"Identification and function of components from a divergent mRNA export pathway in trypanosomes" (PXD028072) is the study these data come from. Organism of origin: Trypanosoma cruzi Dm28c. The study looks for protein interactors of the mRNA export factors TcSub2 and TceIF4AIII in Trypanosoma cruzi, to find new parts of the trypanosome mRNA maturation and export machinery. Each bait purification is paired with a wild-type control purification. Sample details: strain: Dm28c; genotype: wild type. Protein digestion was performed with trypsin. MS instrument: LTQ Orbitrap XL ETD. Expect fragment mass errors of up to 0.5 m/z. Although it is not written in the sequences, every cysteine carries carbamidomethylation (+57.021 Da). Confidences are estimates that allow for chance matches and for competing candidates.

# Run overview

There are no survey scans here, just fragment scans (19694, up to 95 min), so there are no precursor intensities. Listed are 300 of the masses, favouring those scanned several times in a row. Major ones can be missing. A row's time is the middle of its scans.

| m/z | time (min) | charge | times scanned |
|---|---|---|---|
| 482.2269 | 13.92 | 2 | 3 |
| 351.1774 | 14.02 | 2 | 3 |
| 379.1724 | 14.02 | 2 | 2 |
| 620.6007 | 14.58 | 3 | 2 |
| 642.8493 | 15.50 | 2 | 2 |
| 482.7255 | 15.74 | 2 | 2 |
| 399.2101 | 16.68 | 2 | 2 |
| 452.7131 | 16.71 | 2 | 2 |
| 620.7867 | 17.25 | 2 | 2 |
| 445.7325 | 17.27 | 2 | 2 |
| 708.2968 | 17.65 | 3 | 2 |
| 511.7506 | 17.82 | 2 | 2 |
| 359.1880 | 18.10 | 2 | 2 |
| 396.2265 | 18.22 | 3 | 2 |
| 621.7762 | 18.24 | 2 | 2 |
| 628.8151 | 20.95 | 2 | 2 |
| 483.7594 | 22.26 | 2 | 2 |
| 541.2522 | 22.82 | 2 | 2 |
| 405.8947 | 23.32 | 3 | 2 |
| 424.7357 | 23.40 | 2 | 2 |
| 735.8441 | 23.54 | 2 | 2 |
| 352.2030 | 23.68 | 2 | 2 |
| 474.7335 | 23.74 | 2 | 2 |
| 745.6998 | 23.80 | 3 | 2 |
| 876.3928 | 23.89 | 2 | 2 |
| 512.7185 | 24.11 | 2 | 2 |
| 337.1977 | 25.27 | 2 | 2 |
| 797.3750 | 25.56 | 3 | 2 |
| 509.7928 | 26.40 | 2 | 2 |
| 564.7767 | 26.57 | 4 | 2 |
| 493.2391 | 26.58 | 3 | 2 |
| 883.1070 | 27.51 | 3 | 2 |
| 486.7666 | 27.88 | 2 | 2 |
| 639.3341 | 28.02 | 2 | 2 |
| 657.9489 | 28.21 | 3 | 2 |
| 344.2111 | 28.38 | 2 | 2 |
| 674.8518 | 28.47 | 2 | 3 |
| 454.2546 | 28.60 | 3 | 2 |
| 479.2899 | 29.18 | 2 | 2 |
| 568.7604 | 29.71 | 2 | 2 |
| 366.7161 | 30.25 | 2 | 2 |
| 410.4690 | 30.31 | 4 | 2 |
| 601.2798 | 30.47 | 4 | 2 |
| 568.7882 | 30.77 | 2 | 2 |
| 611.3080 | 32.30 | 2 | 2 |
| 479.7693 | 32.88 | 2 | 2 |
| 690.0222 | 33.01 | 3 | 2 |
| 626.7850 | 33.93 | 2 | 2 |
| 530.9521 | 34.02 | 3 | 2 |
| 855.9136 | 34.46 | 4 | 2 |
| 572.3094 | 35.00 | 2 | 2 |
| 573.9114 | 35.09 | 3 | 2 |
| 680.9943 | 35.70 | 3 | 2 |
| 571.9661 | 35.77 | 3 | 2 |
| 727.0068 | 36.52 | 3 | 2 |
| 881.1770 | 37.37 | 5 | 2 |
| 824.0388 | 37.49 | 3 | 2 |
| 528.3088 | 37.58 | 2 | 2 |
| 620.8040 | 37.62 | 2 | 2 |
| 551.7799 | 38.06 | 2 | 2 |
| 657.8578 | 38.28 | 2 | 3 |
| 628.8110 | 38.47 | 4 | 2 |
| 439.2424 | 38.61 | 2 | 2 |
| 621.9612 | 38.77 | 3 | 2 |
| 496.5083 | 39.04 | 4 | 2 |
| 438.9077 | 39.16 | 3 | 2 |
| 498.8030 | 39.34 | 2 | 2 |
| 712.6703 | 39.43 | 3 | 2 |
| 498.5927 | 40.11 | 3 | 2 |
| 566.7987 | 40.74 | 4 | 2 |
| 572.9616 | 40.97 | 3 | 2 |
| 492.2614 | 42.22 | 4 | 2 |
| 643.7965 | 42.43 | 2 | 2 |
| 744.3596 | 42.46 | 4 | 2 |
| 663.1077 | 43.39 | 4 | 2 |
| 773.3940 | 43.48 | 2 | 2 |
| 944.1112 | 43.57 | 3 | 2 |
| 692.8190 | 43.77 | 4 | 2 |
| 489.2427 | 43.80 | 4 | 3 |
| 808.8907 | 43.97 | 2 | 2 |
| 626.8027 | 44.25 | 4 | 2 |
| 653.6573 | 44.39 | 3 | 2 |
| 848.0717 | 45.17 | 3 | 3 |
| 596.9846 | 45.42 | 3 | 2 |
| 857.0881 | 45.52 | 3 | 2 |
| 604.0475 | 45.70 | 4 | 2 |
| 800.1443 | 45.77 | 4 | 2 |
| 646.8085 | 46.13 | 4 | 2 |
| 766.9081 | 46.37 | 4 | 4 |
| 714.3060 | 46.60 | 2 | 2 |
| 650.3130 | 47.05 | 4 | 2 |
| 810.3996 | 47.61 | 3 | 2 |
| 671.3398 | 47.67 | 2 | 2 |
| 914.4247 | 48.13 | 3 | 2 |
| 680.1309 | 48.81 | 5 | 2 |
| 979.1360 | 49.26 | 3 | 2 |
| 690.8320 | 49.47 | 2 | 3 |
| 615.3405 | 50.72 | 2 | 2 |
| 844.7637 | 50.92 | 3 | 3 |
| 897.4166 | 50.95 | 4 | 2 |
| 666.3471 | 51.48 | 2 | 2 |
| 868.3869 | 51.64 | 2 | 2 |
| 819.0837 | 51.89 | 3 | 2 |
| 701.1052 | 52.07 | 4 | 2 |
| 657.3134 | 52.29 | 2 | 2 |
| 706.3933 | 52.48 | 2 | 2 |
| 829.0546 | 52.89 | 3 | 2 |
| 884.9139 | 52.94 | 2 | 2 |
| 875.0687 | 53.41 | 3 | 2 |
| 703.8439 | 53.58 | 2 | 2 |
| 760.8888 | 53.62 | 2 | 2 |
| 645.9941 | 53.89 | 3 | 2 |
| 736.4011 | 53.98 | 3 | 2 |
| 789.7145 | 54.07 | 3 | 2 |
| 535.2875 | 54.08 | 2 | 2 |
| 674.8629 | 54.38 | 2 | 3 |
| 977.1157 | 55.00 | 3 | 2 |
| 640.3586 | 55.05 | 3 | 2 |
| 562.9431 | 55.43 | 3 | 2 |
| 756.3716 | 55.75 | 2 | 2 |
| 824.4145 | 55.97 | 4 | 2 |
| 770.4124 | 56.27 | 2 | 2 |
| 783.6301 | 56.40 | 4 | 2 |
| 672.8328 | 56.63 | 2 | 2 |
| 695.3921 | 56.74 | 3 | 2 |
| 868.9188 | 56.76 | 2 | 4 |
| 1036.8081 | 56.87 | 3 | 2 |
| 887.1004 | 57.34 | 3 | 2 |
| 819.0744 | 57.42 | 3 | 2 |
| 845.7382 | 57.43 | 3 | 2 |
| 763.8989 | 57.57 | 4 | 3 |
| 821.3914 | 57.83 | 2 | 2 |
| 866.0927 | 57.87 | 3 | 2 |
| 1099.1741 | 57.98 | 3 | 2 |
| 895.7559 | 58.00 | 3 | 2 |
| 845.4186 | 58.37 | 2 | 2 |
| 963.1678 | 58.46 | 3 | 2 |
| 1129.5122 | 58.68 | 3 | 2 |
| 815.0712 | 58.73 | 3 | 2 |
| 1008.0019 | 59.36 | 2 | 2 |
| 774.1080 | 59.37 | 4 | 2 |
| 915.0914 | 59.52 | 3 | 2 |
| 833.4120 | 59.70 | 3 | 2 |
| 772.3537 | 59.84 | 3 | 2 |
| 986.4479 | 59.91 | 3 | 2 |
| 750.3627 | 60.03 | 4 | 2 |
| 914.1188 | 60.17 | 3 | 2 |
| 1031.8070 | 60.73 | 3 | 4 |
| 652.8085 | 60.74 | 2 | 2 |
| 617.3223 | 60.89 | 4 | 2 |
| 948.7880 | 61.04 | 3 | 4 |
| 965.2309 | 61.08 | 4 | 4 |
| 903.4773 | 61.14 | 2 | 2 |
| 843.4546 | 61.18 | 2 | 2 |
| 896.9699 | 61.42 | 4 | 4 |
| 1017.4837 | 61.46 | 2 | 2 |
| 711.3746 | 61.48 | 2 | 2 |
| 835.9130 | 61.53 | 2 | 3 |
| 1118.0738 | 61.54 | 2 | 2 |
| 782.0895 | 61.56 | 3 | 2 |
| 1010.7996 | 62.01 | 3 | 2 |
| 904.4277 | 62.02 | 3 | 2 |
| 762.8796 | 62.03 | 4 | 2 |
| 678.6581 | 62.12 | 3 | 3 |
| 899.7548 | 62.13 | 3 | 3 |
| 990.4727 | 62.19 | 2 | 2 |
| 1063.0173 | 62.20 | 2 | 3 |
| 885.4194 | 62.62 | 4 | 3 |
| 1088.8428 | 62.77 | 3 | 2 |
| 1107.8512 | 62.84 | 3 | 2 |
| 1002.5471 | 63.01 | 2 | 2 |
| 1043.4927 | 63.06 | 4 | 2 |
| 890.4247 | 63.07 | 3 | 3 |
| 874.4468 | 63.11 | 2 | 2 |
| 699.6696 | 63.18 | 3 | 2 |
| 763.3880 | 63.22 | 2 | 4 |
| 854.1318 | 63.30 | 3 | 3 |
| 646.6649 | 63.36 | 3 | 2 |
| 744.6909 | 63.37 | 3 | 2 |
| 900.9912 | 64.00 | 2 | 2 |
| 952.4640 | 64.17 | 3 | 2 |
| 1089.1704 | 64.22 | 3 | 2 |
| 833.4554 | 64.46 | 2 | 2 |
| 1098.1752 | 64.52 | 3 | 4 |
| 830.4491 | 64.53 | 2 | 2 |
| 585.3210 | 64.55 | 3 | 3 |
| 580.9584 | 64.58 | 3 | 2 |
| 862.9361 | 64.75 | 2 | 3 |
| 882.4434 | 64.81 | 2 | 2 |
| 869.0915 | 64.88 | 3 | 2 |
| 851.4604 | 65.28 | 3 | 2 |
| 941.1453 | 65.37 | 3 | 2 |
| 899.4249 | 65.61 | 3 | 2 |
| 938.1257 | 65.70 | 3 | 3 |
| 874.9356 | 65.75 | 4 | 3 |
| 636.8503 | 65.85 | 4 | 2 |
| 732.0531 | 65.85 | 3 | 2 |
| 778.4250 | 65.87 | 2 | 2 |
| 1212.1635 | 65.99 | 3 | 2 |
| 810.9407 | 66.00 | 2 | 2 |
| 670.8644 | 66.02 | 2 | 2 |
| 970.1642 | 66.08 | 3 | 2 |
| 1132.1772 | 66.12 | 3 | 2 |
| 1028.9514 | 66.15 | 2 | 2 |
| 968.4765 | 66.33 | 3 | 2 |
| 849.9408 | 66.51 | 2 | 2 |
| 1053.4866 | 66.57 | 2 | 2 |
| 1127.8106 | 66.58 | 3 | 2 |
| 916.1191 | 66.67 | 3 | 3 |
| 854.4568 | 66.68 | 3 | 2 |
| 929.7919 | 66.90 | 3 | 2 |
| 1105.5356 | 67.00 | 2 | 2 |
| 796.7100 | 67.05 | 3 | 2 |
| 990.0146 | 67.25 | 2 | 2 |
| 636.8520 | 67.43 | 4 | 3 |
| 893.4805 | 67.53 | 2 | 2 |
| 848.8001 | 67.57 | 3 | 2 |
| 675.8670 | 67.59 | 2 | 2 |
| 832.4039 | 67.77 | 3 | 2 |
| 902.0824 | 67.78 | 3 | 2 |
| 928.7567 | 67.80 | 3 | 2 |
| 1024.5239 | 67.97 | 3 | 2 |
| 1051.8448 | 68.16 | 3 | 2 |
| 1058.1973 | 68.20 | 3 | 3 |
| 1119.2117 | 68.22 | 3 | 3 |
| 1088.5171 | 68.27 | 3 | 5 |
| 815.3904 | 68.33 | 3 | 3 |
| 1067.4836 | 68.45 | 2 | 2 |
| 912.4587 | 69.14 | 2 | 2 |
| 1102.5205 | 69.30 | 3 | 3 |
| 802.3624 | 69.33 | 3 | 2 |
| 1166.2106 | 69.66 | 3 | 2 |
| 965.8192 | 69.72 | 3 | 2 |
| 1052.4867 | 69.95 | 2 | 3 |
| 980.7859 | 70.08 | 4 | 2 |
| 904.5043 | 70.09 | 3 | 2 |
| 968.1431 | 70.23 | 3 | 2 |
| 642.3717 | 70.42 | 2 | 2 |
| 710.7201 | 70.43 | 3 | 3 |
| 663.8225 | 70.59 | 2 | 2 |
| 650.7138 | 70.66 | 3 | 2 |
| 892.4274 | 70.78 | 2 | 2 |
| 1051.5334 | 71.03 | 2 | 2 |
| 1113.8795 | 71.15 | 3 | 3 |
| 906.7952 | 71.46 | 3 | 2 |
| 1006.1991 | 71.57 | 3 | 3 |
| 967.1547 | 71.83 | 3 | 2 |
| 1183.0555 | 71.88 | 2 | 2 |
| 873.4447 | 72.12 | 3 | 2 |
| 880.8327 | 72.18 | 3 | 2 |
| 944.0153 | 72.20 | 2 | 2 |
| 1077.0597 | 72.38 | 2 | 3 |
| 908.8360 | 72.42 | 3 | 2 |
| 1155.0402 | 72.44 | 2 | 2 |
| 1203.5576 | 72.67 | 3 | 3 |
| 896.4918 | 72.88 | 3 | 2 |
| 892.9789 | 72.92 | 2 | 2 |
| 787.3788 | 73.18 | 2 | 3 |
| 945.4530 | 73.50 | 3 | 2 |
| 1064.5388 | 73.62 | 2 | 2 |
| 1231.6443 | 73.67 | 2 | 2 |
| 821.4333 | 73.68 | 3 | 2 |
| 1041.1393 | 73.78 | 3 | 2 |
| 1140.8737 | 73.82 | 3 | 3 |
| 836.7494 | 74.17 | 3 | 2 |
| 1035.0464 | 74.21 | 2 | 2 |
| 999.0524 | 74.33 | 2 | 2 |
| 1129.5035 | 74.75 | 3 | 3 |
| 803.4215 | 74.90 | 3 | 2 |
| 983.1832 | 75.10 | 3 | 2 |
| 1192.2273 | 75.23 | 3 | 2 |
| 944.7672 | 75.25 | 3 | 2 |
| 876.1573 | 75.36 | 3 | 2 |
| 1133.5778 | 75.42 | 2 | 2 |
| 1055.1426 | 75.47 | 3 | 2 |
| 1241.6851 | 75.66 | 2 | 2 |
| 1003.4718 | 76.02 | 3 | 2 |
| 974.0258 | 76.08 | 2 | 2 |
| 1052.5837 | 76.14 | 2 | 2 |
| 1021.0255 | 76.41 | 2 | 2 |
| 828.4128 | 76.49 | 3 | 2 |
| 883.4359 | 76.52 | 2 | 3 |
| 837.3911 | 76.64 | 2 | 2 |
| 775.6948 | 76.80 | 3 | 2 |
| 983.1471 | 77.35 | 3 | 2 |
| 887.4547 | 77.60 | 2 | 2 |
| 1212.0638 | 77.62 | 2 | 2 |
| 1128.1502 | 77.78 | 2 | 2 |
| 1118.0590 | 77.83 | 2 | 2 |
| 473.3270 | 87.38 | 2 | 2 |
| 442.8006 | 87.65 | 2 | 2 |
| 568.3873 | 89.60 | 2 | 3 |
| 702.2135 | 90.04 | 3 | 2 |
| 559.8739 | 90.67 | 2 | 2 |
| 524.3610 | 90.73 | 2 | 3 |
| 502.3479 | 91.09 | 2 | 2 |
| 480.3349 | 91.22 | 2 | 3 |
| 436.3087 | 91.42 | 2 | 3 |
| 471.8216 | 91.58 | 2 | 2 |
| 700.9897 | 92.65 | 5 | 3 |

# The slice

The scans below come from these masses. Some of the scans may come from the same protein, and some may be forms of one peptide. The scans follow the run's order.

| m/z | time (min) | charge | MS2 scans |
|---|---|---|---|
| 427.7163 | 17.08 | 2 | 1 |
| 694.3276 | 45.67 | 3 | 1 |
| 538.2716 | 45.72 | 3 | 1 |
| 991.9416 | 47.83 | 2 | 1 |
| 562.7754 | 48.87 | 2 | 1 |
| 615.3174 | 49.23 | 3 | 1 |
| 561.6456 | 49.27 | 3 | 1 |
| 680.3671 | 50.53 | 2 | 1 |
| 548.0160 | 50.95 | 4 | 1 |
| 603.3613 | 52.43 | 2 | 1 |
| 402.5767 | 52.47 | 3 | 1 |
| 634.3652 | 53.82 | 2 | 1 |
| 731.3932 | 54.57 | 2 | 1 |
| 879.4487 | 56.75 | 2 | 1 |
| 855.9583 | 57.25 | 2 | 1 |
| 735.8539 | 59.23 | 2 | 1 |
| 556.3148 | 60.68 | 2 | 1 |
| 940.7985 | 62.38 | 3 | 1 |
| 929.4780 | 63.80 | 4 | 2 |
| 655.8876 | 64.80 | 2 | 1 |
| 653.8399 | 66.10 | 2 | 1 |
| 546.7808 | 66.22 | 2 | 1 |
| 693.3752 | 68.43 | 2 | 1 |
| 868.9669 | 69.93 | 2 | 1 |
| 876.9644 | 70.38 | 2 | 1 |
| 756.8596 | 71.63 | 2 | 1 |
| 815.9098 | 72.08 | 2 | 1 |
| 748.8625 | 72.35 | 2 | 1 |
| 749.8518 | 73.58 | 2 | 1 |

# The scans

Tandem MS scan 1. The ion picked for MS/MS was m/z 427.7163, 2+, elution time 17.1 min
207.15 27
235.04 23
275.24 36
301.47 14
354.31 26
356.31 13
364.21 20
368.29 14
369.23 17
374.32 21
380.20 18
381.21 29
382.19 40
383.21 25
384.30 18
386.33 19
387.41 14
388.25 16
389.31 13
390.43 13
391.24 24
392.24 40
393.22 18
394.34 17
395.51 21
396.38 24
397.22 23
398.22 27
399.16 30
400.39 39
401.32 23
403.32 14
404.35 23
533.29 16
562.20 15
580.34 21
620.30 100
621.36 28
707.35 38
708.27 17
Fragment assignments:
y2+ +KK	275.24
y3+ +E	404.35
y4+ +E	533.29
y5+ +S	620.30
y6+ +S	707.35
y6++	354.31
b2+ +FS	235.04
b5+ +SEE	580.34
b5-H2O+	562.20
a2+	207.15
y5+ M+1	621.36
Call: FSSEEKK 99%

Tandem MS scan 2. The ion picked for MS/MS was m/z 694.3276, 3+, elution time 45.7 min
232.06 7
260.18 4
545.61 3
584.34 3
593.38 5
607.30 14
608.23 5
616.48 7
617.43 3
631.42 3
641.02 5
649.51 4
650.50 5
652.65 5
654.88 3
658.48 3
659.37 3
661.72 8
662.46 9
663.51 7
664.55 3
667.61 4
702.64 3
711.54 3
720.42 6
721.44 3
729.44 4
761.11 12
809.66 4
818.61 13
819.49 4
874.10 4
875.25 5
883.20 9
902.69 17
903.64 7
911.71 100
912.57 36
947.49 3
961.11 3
Fragment assignments:
y5+	607.30
y6+ +I	720.42
y8+ +NL	947.49
y10++ +HT	593.38
y11++ +H	661.72
y12++ +V	711.54
y13++ +V	761.11
y14++ +D	818.61
y15++ +E	883.20
y16++ +G	911.71
y17++ +V	961.11
b2+ +CV	260.18
y16-H2O++	902.69
y5+ M+1	608.23
y6+ M+1	721.44
Call: CVGEDVVHHTNLIGWCGK 99%

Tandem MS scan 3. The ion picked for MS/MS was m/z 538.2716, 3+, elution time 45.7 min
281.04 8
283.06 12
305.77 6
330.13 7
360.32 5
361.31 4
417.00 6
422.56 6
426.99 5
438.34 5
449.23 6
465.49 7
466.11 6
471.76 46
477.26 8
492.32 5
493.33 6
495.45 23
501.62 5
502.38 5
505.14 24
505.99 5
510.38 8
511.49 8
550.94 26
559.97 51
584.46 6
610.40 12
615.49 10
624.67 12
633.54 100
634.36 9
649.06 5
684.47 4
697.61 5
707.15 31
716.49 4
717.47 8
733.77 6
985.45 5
Fragment assignments:
y5+	610.40
y7++ +LE	426.99
y9++ +EH	559.97
y10++ +F	633.54
y11++ +F	707.15
y11+++	471.76
b8++	502.38
y9-H2O++	550.94
b4-H2O+	477.26
b4+ or y8++	495.45
y10-H2O++ or b5+	624.67
Call: EAFFEHLEATYKK 99%

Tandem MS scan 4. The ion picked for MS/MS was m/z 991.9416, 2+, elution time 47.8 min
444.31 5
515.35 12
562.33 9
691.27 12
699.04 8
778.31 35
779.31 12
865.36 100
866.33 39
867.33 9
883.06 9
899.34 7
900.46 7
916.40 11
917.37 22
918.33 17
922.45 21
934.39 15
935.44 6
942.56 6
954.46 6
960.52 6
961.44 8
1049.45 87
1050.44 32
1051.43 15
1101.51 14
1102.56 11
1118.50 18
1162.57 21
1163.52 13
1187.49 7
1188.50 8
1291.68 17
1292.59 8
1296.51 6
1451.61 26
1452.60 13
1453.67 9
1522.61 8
Fragment assignments:
y4+	562.33
y5+ +E	691.27
y6+ +S	778.31
y7+ +S	865.36
y9+ +AL	1049.45
y10+ +I	1162.57
y11+ +E	1291.68
y12+ +C	1451.61
y13+ +A	1522.61
y16++ +AGN	883.06
b9+	934.39
b11+ +AL	1118.50
b13+ +SS	1292.59
y8-H2O+	960.52
y8-NH3+	961.44
b5-NH3+	444.31
b6-NH3+	515.35
b9-H2O+	916.40
b9-NH3+	917.37
b11-NH3+	1101.51
b12-H2O+	1187.49
b12-NH3+	1188.50
y6+ M+1	779.31
y7+ M+1	866.33
b9+ M+1	935.44
y9+ M+1	1050.44
b11-NH3+ M+1	1102.56
y10+ M+1	1163.52
y12+ M+1	1452.60
Call: AFAGNACEIALSSEEEER 99%

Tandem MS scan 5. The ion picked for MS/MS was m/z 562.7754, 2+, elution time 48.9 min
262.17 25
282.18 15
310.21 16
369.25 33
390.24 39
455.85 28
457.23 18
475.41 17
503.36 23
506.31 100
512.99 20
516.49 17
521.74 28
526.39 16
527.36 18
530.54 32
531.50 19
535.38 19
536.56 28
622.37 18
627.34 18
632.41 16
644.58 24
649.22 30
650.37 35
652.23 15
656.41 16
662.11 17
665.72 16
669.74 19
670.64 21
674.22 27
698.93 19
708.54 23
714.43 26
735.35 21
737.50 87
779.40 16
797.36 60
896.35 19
Fragment assignments:
y2+ +SR	262.17
y3+ +Q	390.24
y4+ +L	503.36
y5+ +M[Oxidation]	650.37
y6+ +M[Oxidation]	797.36
y7++ +L	455.85
y8++ +T	506.31
b5+	622.37
b6+ +L	735.35
y6-H2O+	779.40
b3-H2O+	310.21
b4-H2O+	457.23
Call: [Acetyl]-ATLM[Oxidation]M[Oxidation]LQSR 99%

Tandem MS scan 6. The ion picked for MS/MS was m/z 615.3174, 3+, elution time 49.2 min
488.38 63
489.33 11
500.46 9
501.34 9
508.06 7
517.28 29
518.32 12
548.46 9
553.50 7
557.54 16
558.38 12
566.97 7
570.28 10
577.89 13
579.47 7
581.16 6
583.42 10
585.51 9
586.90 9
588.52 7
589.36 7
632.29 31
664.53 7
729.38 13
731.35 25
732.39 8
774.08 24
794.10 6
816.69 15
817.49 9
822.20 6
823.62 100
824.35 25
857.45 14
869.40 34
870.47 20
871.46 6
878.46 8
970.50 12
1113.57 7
Fragment assignments:
y4+	517.28
y5+ +D	632.29
y6+ +V	731.35
y7+ +F	878.46
y8++ +P	488.38
y13++	774.08
y14++ +V	823.62
b8+	869.40
b10+ +PF	1113.57
b10++	557.54
b12++ +VD	664.53
b10-H2O++	548.46
y4+ M+1	518.32
y6+ M+1	732.39
b8+ M+1	870.47
Call: VVVNDKDVPFVDPNMR 90%

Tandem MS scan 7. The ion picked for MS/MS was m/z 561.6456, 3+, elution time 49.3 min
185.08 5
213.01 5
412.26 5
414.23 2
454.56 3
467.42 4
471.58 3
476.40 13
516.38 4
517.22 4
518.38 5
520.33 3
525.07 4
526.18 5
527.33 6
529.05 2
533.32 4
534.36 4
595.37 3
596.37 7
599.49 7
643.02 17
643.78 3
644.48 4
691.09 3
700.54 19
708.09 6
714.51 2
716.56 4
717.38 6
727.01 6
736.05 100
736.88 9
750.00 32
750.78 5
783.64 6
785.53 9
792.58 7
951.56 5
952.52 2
Fragment assignments:
y4+	517.22
y6+ +TV	717.38
y8+ +PH	951.56
y8++	476.40
y11++ +YGI	643.02
y12++ +D	700.54
y13++ +A	736.05
y14++ +L	792.58
b2+ +VL	213.01
a2+	185.08
y8+ M+1	952.52
Call: VLADYGIPHTVLTQR 99%

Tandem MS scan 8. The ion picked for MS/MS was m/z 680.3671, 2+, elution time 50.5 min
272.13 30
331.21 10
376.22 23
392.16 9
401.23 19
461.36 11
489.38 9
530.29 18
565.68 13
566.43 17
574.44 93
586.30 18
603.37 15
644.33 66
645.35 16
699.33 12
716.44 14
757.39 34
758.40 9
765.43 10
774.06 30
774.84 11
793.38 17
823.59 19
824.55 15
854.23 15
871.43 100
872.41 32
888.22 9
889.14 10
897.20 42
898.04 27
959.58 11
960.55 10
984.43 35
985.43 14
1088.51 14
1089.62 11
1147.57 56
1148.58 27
Fragment assignments:
y2+ +PR	272.13
y3+ +E	401.23
y4+ +E	530.29
y5+ +N	644.33
y6+ +L	757.39
y7+ +N	871.43
y8+ +L	984.43
y9+ +Y	1147.57
y9++	574.44
b3+ +VIY	376.22
b4+ +L	489.38
b5+ +N	603.37
b6+ +L	716.44
b8+ +NE	959.58
b9+ +E	1088.51
b5-NH3+	586.30
b6-NH3+	699.33
a4+	461.36
y5+ M+1	645.35
y6+ M+1	758.40
y7+ M+1	872.41
y8+ M+1	985.43
b9+ M+1	1089.62
y9+ M+1	1148.58
Call: VIYLNLNEEPR 99%

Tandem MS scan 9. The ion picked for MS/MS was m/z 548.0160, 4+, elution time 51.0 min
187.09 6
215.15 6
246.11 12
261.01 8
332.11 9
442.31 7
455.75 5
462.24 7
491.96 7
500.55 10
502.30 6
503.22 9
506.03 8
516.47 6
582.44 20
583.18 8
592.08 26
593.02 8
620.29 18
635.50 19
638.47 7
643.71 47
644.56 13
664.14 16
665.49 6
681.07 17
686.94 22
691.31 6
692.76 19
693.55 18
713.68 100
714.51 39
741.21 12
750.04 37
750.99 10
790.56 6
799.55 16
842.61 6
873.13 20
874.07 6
Fragment assignments:
y2+ +AR	246.11
y4+ +TD	462.24
y7++ +HHF	442.31
y8++ +V	491.96
y11++ +SIS	635.50
y12++ +D	692.76
y13++ +N	750.04
y13+++	500.55
y14++ +V	799.55
y15++ +F	873.13
y15+++	582.44
y16+++ +L	620.29
y17+++ +A	643.71
y18+++ +E	686.94
b2+ +ME	261.01
b3+ +A	332.11
b6+ +LFV	691.31
y10++ or b5+	592.08
b13-H2O++ or b13-NH3++	713.68
Call: MEALFVNDSISVHHFTDAR 99%

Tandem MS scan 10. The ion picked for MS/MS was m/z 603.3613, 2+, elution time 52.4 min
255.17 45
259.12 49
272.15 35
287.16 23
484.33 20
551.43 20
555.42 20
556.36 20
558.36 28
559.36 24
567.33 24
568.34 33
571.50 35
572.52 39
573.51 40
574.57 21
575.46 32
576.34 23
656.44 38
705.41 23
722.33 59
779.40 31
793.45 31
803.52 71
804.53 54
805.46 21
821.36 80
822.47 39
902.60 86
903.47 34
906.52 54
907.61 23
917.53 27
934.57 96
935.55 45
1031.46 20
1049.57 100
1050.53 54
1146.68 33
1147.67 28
Fragment assignments:
y2+ +PR	272.15
y4+ +VL	484.33
y5+ +A	555.42
y6+ +T	656.44
y7+ +F	803.52
y8+ +V	902.60
y9+ +F	1049.57
b6+	722.33
b7+ +V	821.36
b8+ +L	934.57
b9+ +P	1031.46
b2-NH3+	287.16
b6-NH3+	705.41
b8-NH3+	917.53
b7+ M+1	822.47
y8+ M+1	903.47
b8+ M+1	935.55
y9+ M+1	1050.53
Call: RFVFTAVLPR 99%

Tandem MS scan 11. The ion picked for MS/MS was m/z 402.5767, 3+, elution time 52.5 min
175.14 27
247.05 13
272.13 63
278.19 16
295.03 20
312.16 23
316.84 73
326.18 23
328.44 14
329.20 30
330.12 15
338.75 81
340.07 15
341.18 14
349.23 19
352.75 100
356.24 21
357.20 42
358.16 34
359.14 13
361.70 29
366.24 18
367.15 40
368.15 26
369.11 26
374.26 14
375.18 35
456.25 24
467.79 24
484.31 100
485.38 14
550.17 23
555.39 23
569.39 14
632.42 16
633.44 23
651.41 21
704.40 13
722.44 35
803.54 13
Same neutral mass as scan 10, at another charge and at about the same time. The peaks in common include that scan's b6+, y2+, y4+, y5+ and y7+.
Fragment assignments:
y1+ +R	175.14
y2+ +P	272.13
y4+ +VL	484.31
y5+ +A	555.39
y5++	278.19
y6++ +T	329.20
y7+ +F	803.54
b5+	651.41
b5++	326.18
b6+ +A	722.44
b6++	361.70
b8++ +VL	467.79
b6-H2O+	704.40
b6-H2O++	352.75
a3+	375.18
y4+ M+1	485.38
Call: RFVFTAVLPR 99%

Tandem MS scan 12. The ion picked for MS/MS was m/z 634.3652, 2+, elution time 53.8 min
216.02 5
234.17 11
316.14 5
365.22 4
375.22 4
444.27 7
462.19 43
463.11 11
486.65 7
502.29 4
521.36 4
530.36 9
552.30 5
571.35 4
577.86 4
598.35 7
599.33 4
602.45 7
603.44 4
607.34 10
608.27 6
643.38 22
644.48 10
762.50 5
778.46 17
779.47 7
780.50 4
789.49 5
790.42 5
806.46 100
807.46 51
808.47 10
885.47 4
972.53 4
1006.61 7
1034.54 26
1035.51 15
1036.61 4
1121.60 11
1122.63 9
Fragment assignments:
y2+ +SK	234.17
y4+ +PM	462.19
b4+	530.36
b5+ +L	643.38
b6+ +Y	806.46
b8+ +PM	1034.54
b9+ +S	1121.60
y2-H2O+	216.02
y4-H2O+	444.27
y5-H2O+	607.34
b6-NH3+	789.49
a4+	502.29
a6+	778.46
a8+	1006.61
y4+ M+1	463.11
b5+ M+1	644.48
b6+ M+1	807.46
b8+ M+1	1035.51
b9+ M+1	1122.63
Call: RLIFLYPMSK 99%

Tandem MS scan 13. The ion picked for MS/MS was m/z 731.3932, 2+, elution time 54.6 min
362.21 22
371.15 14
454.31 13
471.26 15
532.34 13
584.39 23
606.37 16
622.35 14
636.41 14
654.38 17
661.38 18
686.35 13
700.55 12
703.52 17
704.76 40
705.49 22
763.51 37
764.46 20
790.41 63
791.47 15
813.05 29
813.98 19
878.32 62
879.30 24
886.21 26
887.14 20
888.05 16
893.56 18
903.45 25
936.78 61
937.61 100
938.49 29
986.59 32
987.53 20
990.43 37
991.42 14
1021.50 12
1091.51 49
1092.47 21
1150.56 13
Fragment assignments:
y4+	362.21
y6+ +AV	532.34
y7+ +E	661.38
y8+ +E	790.41
y9+ +I	903.45
y10+ +S	990.43
y11+ +T	1091.51
b4+	371.15
b5-H2O+	454.31
b7-H2O+	654.38
y8+ M+1	791.47
y10+ M+1	991.42
y11+ M+1	1092.47
Call: SLAVTSIEEAVGASK 99%

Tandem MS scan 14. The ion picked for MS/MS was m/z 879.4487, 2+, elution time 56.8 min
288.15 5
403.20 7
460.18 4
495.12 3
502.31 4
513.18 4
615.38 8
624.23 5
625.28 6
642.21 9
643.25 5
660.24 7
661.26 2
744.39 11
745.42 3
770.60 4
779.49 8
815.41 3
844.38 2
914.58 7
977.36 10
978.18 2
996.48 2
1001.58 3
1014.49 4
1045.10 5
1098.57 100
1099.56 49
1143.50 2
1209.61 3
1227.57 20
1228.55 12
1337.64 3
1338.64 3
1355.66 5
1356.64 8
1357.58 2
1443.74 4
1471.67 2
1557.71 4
Fragment assignments:
y2+ +LR	288.15
y3+ +D	403.20
y4+ +V	502.31
y5+ +L	615.38
y6+ +E	744.39
y8+ +GL	914.58
y9+ +S	1001.58
y10+ +P	1098.57
y11+ +E	1227.57
y12+ +E	1356.64
y13+ +S	1443.74
y14+ +N	1557.71
y14++	779.49
b6+	660.24
b8+ +PS	844.38
b10+ +GL	1014.49
b11+ +E	1143.50
b13+ +LV	1355.66
y11-H2O+	1209.61
b5-H2O+	513.18
b6-H2O+	642.21
b10-H2O+	996.48
b13-H2O+	1337.64
b6+ M+1	661.26
y6+ M+1	745.42
y10+ M+1	1099.56
y11+ M+1	1228.55
y12+ M+1	1357.58
Call: TVNSEEPSGLELVDLR 99%

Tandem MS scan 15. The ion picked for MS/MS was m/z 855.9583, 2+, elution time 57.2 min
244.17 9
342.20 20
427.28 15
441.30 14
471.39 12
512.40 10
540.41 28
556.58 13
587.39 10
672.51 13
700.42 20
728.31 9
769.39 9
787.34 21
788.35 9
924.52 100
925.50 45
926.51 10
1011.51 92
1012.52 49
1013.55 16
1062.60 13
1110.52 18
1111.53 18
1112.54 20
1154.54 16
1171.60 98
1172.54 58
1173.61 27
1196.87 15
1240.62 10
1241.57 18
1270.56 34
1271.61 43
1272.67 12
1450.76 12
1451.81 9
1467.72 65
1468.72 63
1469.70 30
Fragment assignments:
y2+ +PK	244.17
y4+ +NI	471.39
y8+	924.52
y9+ +S	1011.51
y10+ +C	1171.60
y11+ +V	1270.56
b3+ +LLD	342.20
b4+ +V	441.30
b5+ +V	540.41
b6+ +C	700.42
b7+ +S	787.34
b11+	1240.62
b13+ +NI	1467.72
y10-NH3+	1154.54
b7-H2O+	769.39
b10-NH3+	1110.52
b13-NH3+	1450.76
a5+	512.40
a6+	672.51
b7+ M+1	788.35
y8+ M+1	925.50
y9+ M+1	1012.52
y10+ M+1	1172.54
b13-NH3+ M+1	1451.81
b13+ M+1	1468.72
Call: LLDVVCSPENLNIPK 99%

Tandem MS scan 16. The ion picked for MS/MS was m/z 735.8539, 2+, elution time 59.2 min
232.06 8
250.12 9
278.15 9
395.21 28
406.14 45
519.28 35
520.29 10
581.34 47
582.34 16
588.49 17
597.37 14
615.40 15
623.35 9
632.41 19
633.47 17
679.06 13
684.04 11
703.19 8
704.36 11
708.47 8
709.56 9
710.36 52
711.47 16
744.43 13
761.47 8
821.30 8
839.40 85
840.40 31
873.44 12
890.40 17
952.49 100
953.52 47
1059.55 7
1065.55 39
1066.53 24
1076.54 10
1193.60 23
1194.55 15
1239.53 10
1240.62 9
Fragment assignments:
y2+ +GR	232.06
y3+ +Y	395.21
y4+ +W	581.34
y5+ +E	710.36
y6+ +E	839.40
y7+ +L	952.49
y8+ +I	1065.55
y9+ +Q	1193.60
y9++	597.37
y10++ +Y	679.06
b2+ +NY	278.15
b3+ +Q	406.14
b4+ +I	519.28
b5+ +L	632.41
b6+ +E	761.47
b7+ +E	890.40
b8+ +W	1076.54
b9+ +Y	1239.53
y6-H2O+	821.30
y9-H2O++	588.49
b5-NH3+	615.40
b6-NH3+	744.43
b7-NH3+	873.44
b8-NH3+	1059.55
a2+	250.12
b4+ M+1	520.29
y4+ M+1	582.34
y5+ M+1	711.47
y6+ M+1	840.40
y7+ M+1	953.52
y8+ M+1	1066.53
y9+ M+1	1194.55
b9+ M+1	1240.62
Call: NYQILEEWYGR 99%

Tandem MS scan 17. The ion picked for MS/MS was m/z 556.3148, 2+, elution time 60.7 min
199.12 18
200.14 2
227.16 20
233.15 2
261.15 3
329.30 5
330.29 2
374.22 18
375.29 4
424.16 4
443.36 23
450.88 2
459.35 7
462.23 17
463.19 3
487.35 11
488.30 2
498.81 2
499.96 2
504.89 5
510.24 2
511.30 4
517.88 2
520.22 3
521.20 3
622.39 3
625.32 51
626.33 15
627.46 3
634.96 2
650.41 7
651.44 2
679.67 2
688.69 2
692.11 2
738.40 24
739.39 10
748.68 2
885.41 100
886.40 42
Compared with scan 12, this peptide measures about 156.10 Da lighter. Shared peaks include scan 12's y4+. Moved by the same mass: that scan's b4+ to 374.22 (b3+ here), b5+ to 487.35 (b4+ here), b6+ to 650.41 (b5+ here).
Fragment assignments:
y4+	462.23
y5+ +Y	625.32
y6+ +L	738.40
y7+ +F	885.41
y7++	443.36
y8++ +I	499.96
b2+ +LI	227.16
b3+ +F	374.22
b4+ +L	487.35
b5+ +Y	650.41
a2+	199.12
a4+	459.35
a5+	622.39
b3+ M+1	375.29
y4+ M+1	463.19
b4+ M+1	488.30
y5+ M+1	626.33
b5+ M+1	651.44
y6+ M+1	739.39
y7+ M+1	886.40
Call: LIFLYPMSK 99%

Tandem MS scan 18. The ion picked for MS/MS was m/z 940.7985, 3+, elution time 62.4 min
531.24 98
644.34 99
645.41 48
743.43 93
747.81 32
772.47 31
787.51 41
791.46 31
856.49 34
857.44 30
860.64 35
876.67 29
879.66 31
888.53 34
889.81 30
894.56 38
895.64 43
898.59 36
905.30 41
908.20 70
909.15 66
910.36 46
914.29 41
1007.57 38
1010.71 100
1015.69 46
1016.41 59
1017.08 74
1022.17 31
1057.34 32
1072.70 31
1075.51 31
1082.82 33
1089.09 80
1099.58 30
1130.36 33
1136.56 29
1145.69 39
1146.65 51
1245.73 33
Fragment assignments:
y4+	531.24
y5+ +I	644.34
y6+ +V	743.43
y7+ +L	856.49
y10+ +DNC	1245.73
y15++	908.20
b19++	1089.09
b20++ +I	1145.69
b20-H2O++	1136.56
y8+ or y17++	1016.41
y5+ M+1	645.41
Call: FITVTEVSENQAQQDNCLVIDLQR 90%

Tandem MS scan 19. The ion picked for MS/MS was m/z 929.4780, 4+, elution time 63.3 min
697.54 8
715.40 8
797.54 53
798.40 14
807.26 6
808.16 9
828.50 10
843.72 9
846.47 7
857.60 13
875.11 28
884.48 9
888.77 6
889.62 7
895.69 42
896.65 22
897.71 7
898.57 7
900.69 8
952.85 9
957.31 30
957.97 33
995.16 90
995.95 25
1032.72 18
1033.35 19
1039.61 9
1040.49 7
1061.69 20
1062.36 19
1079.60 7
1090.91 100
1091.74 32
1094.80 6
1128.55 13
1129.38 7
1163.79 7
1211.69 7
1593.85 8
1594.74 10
Fragment assignments:
y7+	797.54
y9+ +LE	1039.61
y11+ +TA	1211.69
y15+	1593.85
y17++ +PV	895.69
y21++	1094.80
y25+++	875.11
y27+++ +SC	957.31
y28+++ +I	995.16
y29+++ +L	1032.72
y31+++ +SS	1090.91
y32+++ +I	1128.55
b9+	846.47
b17++	857.60
b8-H2O+	715.40
b9-H2O+	828.50
b21++ or y30+++	1061.69
y7+ M+1	798.40
y9+ M+1	1040.49
y15+ M+1	1594.74
Call: SGTSISSLISCPVTHGEVLPVPGEVTALEVAHVDEK 90%

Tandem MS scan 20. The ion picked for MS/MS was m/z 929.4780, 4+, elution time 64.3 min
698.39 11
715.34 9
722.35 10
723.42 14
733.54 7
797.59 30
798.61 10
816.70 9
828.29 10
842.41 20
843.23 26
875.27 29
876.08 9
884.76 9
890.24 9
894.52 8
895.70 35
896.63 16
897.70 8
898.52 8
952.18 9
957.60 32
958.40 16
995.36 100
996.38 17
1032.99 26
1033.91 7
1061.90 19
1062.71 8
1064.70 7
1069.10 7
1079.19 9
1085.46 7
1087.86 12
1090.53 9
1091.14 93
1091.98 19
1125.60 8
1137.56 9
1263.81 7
Fragment assignments:
y6+	698.39
y17++	895.70
y18++ +L	952.18
y27+++	957.60
b8+	733.54
b8-H2O+	715.34
y7+ or y15++	797.59
b21++ or y30+++	1061.90
Call: SGTSISSLISCPVTHGEVLPVPGEVTALEVAHVDEK 90%

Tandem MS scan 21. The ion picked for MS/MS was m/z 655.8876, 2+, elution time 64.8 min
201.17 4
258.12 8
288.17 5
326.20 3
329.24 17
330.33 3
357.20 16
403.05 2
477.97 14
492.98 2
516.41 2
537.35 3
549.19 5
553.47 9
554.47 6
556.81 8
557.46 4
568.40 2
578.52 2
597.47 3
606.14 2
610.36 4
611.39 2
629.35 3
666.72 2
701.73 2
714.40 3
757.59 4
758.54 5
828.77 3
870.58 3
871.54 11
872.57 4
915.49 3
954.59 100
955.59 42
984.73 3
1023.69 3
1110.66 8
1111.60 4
Fragment assignments:
y2+ +LR	288.17
y4+ +ID	516.41
y5+ +L	629.35
y6+ +E	758.54
y8+ +PV	954.59
y8++	477.97
y10+ +GV	1110.66
b2+ +SI	201.17
b3+ +G	258.12
b4+ +V	357.20
b6+ +PV	553.47
b10+	1023.69
a4+	329.24
y8+ M+1	955.59
y10+ M+1	1111.60
Call: SIGVPVELIDLR 99%

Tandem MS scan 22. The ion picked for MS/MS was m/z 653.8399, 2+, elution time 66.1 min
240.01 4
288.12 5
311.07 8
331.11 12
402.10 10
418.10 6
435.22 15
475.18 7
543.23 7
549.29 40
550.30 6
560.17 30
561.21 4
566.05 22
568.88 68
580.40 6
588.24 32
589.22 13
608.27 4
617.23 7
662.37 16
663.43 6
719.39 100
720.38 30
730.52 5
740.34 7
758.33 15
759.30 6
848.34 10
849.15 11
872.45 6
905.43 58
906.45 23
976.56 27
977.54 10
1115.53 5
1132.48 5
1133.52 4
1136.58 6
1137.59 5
Fragment assignments:
y2+ +LR	288.12
y3+ +F	435.22
y4+ +N	549.29
y5+ +L	662.37
y6+ +G	719.39
y7+ +W	905.43
y8+ +A	976.56
y9+ +C	1136.58
y9++	568.88
b3+ +GIC	331.11
b4+ +A	402.10
b5+ +W	588.24
b7+ +GL	758.33
b8+ +N	872.45
b10+ +FL	1132.48
b7-H2O+	740.34
b10-NH3+	1115.53
a6+	617.23
y4+ M+1	550.30
b5+ M+1	589.22
y5+ M+1	663.43
y6+ M+1	720.38
b7+ M+1	759.30
y7+ M+1	906.45
y8+ M+1	977.54
b10+ M+1	1133.52
y9+ M+1	1137.59
Call: GICAWGLNFLR 99%

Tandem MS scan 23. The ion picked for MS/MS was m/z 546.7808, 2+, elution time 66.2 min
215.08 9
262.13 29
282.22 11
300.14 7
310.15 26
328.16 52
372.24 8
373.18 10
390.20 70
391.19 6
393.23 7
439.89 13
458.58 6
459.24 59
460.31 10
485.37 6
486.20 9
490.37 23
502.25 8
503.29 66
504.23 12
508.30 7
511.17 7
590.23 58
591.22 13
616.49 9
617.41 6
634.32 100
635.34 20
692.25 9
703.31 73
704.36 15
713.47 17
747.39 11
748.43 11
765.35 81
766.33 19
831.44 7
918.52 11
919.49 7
Compared with scan 5, the neutral mass is about 31.99 Da lighter. Recurring here: scan 5's y2+, y3+ and y4+. Moved by the same mass, divided by the ion's charge: that scan's b5+ to 590.23, b6+ to 703.31, y6+ to 765.35, y7++ to 439.89, y8++ to 490.37.
Fragment assignments:
y2+ +SR	262.13
y3+ +Q	390.20
y4+ +L	503.29
y5+ +M	634.32
y6+ +M	765.35
y7++ +L	439.89
y8++ +T	490.37
b2+ +[Acetyl]-AT	215.08
b3+ +L	328.16
b4+ +M	459.24
b5+ +M	590.23
b6+ +L	703.31
b7+ +Q	831.44
b8+ +S	918.52
y3-H2O+	372.24
y3-NH3+	373.18
y4-H2O+	485.37
y4-NH3+	486.20
y6-H2O+	747.39
b3-H2O+	310.15
a3+	300.14
y3+ M+1	391.19
b4+ M+1	460.31
y4+ M+1	504.23
b5+ M+1	591.22
y5+ M+1	635.34
b6+ M+1	704.36
y6+ M+1	766.33
b8+ M+1	919.49
Call: [Acetyl]-ATLMMLQSR 99%

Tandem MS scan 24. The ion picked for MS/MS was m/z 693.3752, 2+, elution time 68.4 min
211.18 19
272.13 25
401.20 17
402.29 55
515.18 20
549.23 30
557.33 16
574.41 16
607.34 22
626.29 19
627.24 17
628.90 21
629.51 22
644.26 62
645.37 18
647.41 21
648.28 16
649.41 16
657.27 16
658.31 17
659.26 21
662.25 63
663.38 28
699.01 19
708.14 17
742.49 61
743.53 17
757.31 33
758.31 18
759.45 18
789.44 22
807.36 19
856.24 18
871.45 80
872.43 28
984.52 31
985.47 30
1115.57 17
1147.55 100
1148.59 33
Relative to scan 8, this peptide measures about 26.02 Da heavier. The peaks in common include that scan's y2+, y3+, y5+, y6+, y7+, y8+, y9+ and y9++. Shifted by that mass: scan 8's b3+ to 402.29, b4+ to 515.18, b6+ to 742.49.
Fragment assignments:
y2+ +PR	272.13
y3+ +E	401.20
y5+ +NE	644.26
y6+ +L	757.31
y7+ +N	871.45
y8+ +L	984.52
y9+ +Y	1147.55
y9++	574.41
b3+ +[Delta:H(2)C(2)]-VIY	402.29
b4+ +L	515.18
b6+ +NL	742.49
y5-H2O+	626.29
a2+	211.18
y5+ M+1	645.37
b6+ M+1	743.53
y6+ M+1	758.31
y7+ M+1	872.43
y9+ M+1	1148.59
Call: [Delta:H(2)C(2)]-VIYLNLNEEPR 90%

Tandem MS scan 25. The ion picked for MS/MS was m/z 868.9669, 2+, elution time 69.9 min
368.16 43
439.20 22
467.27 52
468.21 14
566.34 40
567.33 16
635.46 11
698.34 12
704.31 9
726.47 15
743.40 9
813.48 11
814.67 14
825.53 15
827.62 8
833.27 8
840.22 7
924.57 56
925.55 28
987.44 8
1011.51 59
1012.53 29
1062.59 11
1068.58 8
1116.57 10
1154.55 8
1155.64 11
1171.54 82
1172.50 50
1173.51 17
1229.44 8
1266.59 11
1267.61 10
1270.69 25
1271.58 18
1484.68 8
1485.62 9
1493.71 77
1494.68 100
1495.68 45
Relative to scan 15, this peptide measures about 26.02 Da heavier. Shared peaks include that scan's y8+, y9+, y10+ and y11+. Moved by the same mass: that scan's b3+ to 368.16, b4+ to 467.27, b5+ to 566.34, b6+ to 726.47, b7+ to 813.48.
Fragment assignments:
y7+	827.62
y8+ +P	924.57
y9+ +S	1011.51
y10+ +C	1171.54
y11+ +V	1270.69
y13+ +DV	1484.68
b3+ +[Delta:H(2)C(2)]-LLD	368.16
b4+ +V	467.27
b5+ +V	566.34
b6+ +C	726.47
b7+ +S	813.48
b11+	1266.59
b13+ +NI	1493.71
y10-NH3+	1154.55
a4+	439.20
y6+ or a6+	698.34
b4+ M+1	468.21
y8+ M+1	925.55
y9+ M+1	1012.53
y10+ M+1	1172.50
b11+ M+1	1267.61
y11+ M+1	1271.58
y13+ M+1	1485.62
Call: [Delta:H(2)C(2)]-LLDVVCSPENLNIPK 90%

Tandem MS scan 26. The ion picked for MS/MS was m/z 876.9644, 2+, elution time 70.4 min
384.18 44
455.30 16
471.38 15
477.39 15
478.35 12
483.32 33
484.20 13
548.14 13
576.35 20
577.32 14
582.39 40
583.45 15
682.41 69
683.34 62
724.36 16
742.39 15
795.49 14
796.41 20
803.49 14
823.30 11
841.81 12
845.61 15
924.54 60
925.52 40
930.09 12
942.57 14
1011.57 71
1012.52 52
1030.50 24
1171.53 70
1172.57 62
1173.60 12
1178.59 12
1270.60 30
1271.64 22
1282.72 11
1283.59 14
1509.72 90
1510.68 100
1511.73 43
Relative to scan 15, this peptide measures about 42.01 Da heavier. Shared peaks include scan 15's y4+, y8+, y9+, y10+ and y11+. Moved by the same mass: scan 15's b3+ to 384.18, b4+ to 483.32, b5+ to 582.39, b6+ to 742.39, b11+ to 1282.72.
Fragment assignments:
y4+	471.38
y8+	924.54
y9+ +S	1011.57
y10+ +C	1171.53
y11+ +V	1270.60
b3+ +[Acetyl]-LLD	384.18
b4+ +V	483.32
b5+ +V	582.39
b6+ +C	742.39
b11+	1282.72
b13+ +NI	1509.72
b6-H2O+	724.36
a4+	455.30
b4+ M+1	484.20
b5+ M+1	583.45
y8+ M+1	925.52
y9+ M+1	1012.52
y10+ M+1	1172.57
y11+ M+1	1271.64
b13+ M+1	1510.68
Call: [Acetyl]-LLDVVCSPENLNIPK 90%

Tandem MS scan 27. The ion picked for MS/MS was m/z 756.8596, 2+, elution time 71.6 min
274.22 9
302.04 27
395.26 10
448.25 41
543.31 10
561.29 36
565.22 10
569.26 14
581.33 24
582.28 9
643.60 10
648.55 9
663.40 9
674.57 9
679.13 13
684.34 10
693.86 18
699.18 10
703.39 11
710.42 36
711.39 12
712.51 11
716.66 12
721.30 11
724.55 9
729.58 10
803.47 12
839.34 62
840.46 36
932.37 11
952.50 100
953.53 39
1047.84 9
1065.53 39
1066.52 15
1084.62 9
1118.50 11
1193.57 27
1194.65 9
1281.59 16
Against scan 16, the neutral mass is about 42.01 Da heavier. Recurring here: that scan's y3+, y4+, y5+, y6+, y7+, y8+, y9+ and y10++. Moved by the same mass: that scan's b3+ to 448.25, b4+ to 561.29, b6+ to 803.47, b7+ to 932.37, b8+ to 1118.50.
Fragment assignments:
y3+ +YGR	395.26
y4+ +W	581.33
y5+ +E	710.42
y6+ +E	839.34
y7+ +L	952.50
y8+ +I	1065.53
y9+ +Q	1193.57
y10++ +Y	679.13
b3+ +[Acetyl]-NYQ	448.25
b4+ +I	561.29
b6+ +LE	803.47
b7+ +E	932.37
b8+ +W	1118.50
b9+ +Y	1281.59
b2-H2O+	302.04
b4-H2O+	543.31
y4+ M+1	582.28
y5+ M+1	711.39
y6+ M+1	840.46
y7+ M+1	953.53
y8+ M+1	1066.52
y9+ M+1	1194.65
Call: [Acetyl]-NYQILEEWYGR 85%

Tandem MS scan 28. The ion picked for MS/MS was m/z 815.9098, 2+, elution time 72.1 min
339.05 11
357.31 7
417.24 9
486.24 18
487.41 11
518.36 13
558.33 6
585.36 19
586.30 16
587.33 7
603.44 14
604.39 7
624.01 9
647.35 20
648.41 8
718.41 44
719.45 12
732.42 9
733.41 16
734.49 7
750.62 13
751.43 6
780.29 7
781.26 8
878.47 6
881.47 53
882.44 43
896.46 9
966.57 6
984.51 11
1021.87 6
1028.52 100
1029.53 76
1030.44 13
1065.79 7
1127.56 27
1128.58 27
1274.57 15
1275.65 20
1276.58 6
Fragment assignments:
y3+ +LER	417.24
y4+ +T	518.36
y5+ +E	647.35
y6+ +A	718.41
y7+ +Y	881.47
y8+ +F	1028.52
y9+ +V	1127.56
y10+ +F	1274.57
b3+ +ENI	357.31
b5+ +FV	603.44
b8+ +FYA	984.51
b3-H2O+	339.05
b4-H2O+	486.24
b5-H2O+	585.36
b6-H2O+	732.42
b6-NH3+	733.41
b7-NH3+	896.46
b8-H2O+	966.57
b5+ M+1	604.39
y5+ M+1	648.41
y6+ M+1	719.45
b6-NH3+ M+1	734.49
y8+ M+1	1029.53
Call: ENIFVFYAETLER 99%

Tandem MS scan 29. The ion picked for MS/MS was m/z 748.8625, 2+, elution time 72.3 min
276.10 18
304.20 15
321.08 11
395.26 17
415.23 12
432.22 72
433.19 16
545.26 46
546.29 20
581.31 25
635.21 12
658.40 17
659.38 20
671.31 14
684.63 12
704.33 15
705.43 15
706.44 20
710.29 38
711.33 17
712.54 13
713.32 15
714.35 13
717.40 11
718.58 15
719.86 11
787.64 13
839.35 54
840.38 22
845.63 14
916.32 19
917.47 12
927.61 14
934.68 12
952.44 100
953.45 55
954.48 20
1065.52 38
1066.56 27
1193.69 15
Relative to scan 16, the neutral mass is about 26.02 Da heavier. The peaks in common include scan 16's y3+, y4+, y5+, y6+, y7+, y8+ and y9+. Moved by the same mass: scan 16's b2+ to 304.20, b3+ to 432.22, b4+ to 545.26, b5+ to 658.40, b7+ to 916.32.
Fragment assignments:
y3+ +YGR	395.26
y4+ +W	581.31
y5+ +E	710.29
y6+ +E	839.35
y7+ +L	952.44
y8+ +I	1065.52
y9+ +Q	1193.69
b2+ +[Delta:H(2)C(2)]-NY	304.20
b3+ +Q	432.22
b4+ +I	545.26
b5+ +L	658.40
b7+ +EE	916.32
b3-NH3+	415.23
a2+	276.10
b3+ M+1	433.19
b4+ M+1	546.29
y5+ M+1	711.33
y6+ M+1	840.38
b7+ M+1	917.47
y7+ M+1	953.45
y8+ M+1	1066.56
Call: [Delta:H(2)C(2)]-NYQILEEWYGR 85%

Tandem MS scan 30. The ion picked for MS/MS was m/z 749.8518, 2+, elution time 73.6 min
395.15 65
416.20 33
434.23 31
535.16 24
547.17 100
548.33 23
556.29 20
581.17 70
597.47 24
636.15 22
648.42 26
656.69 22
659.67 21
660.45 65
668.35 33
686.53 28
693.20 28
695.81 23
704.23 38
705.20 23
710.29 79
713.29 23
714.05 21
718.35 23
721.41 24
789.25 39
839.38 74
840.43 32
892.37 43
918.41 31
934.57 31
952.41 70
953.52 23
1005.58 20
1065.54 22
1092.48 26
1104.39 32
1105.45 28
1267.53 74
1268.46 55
Compared with scan 16, this peptide measures about 28.00 Da heavier. The peaks in common include scan 16's y3+, y4+, y5+, y6+, y7+, y8+ and y9++. Shifted by that mass: that scan's b3+ to 434.23, b4+ to 547.17, b6+ to 789.25, b7+ to 918.41, b8+ to 1104.39.
Fragment assignments:
y3+ +YGR	395.15
y4+ +W	581.17
y5+ +E	710.29
y6+ +E	839.38
y7+ +L	952.41
y8+ +I	1065.54
y9++ +Q	597.47
b3+ +[Formyl]-NYQ	434.23
b4+ +I	547.17
b6+ +LE	789.25
b7+ +E	918.41
b8+ +W	1104.39
b9+ +Y	1267.53
y5-NH3+	693.20
b3-H2O+	416.20
b4+ M+1	548.33
y6+ M+1	840.43
y7+ M+1	953.52
b8+ M+1	1105.45
b9+ M+1	1268.46
Call: [Formyl]-NYQILEEWYGR 90%

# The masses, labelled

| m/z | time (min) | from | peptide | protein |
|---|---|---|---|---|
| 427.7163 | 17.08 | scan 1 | FSSEEKK | Putative amidinotransferase (A0A2V2VUT2) |
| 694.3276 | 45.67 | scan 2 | CVGEDVVHHTNLIGWCGK | Putative amidinotransferase (A0A2V2VUT2) |
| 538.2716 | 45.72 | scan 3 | EAFFEHLEATYKK | Putative amidinotransferase (A0A2V2VUT2) |
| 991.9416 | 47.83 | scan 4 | AFAGNACEIALSSEEEER | Putative amidinotransferase (A0A2V2VUT2) |
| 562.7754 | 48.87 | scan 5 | [Acetyl]-ATLM[Oxidation]M[Oxidation]LQSR | Putative amidinotransferase (A0A2V2VUT2) |
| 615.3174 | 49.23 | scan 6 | VVVNDKDVPFVDPNMR | Carbamoyl phosphate synthase arginine-specific large chain (A0A2V2WDI8) |
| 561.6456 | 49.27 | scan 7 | VLADYGIPHTVLTQR | Carbamoyl phosphate synthase arginine-specific large chain (A0A2V2WDI8) |
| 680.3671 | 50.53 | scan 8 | VIYLNLNEEPR | Putative amidinotransferase (A0A2V2VUT2) |
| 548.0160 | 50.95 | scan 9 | MEALFVNDSISVHHFTDAR | Putative amidinotransferase (A0A2V2VUT2) |
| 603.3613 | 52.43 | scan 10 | RFVFTAVLPR | Putative amidinotransferase (A0A2V2VUT2) |
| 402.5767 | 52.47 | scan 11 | RFVFTAVLPR | Putative amidinotransferase (A0A2V2VUT2) |
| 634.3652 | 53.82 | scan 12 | RLIFLYPMSK | Putative amidinotransferase (A0A2V2VUT2) |
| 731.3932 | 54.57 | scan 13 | SLAVTSIEEAVGASK | Carbamoyl phosphate synthase arginine-specific large chain (A0A2V2WDI8) |
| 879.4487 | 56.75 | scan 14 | TVNSEEPSGLELVDLR | Putative amidinotransferase (A0A2V2VUT2) |
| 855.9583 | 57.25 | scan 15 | LLDVVCSPENLNIPK | Putative amidinotransferase (A0A2V2VUT2) |
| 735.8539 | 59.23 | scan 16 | NYQILEEWYGR | Putative amidinotransferase (A0A2V2VUT2) |
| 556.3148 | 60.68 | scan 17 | LIFLYPMSK | Putative amidinotransferase (A0A2V2VUT2) |
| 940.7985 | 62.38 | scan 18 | FITVTEVSENQAQQDNCLVIDLQR | Putative amidinotransferase (A0A2V2VUT2) |
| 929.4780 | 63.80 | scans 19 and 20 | SGTSISSLISCPVTHGEVLPVPGEVTALEVAHVDEK | Putative amidinotransferase (A0A2V2VUT2) |
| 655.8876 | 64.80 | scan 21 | SIGVPVELIDLR | Carbamoyl phosphate synthase arginine-specific large chain (A0A2V2WDI8) |
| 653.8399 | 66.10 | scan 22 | GICAWGLNFLR | Putative amidinotransferase (A0A2V2VUT2) |
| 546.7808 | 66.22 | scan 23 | [Acetyl]-ATLMMLQSR | Putative amidinotransferase (A0A2V2VUT2) |
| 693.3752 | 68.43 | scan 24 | [Delta:H(2)C(2)]-VIYLNLNEEPR | Putative amidinotransferase (A0A2V2VUT2) |
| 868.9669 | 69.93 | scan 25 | [Delta:H(2)C(2)]-LLDVVCSPENLNIPK | Putative amidinotransferase (A0A2V2VUT2) |
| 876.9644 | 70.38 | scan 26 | [Acetyl]-LLDVVCSPENLNIPK | Putative amidinotransferase (A0A2V2VUT2) |
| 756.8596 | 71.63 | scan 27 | [Acetyl]-NYQILEEWYGR | Putative amidinotransferase (A0A2V2VUT2) |
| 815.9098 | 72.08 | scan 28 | ENIFVFYAETLER | Putative amidinotransferase (A0A2V2VUT2) |
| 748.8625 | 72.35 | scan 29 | [Delta:H(2)C(2)]-NYQILEEWYGR | Putative amidinotransferase (A0A2V2VUT2) |
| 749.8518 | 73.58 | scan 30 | [Formyl]-NYQILEEWYGR | Putative amidinotransferase (A0A2V2VUT2) |

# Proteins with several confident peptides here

- Scans 1, 2, 3, 4, 5, 8, 9, 10, 11, 12, 14, 15, 16, 17, 18, 19, 20, 22, 23, 24, 25, 26, 27, 28, 29 and 30: 17 peptides of Putative amidinotransferase (C4B63_7g313, A0A2V2VUT2). These scans cover residues 2-10, 23-46, 60-70, 80-98, 104-113, 131-146, 182-196, 199-208, 216-264, 275-292, 309-332 and 334-369 of its 377 residues.
- Scans 6, 7, 13 and 21: 4 peptides of Carbamoyl phosphate synthase arginine-specific large chain (C3747_145g77, A0A2V2WDI8). These scans cover residues 146-161, 512-526, 1344-1358 and 1513-1524 of its 1834 residues.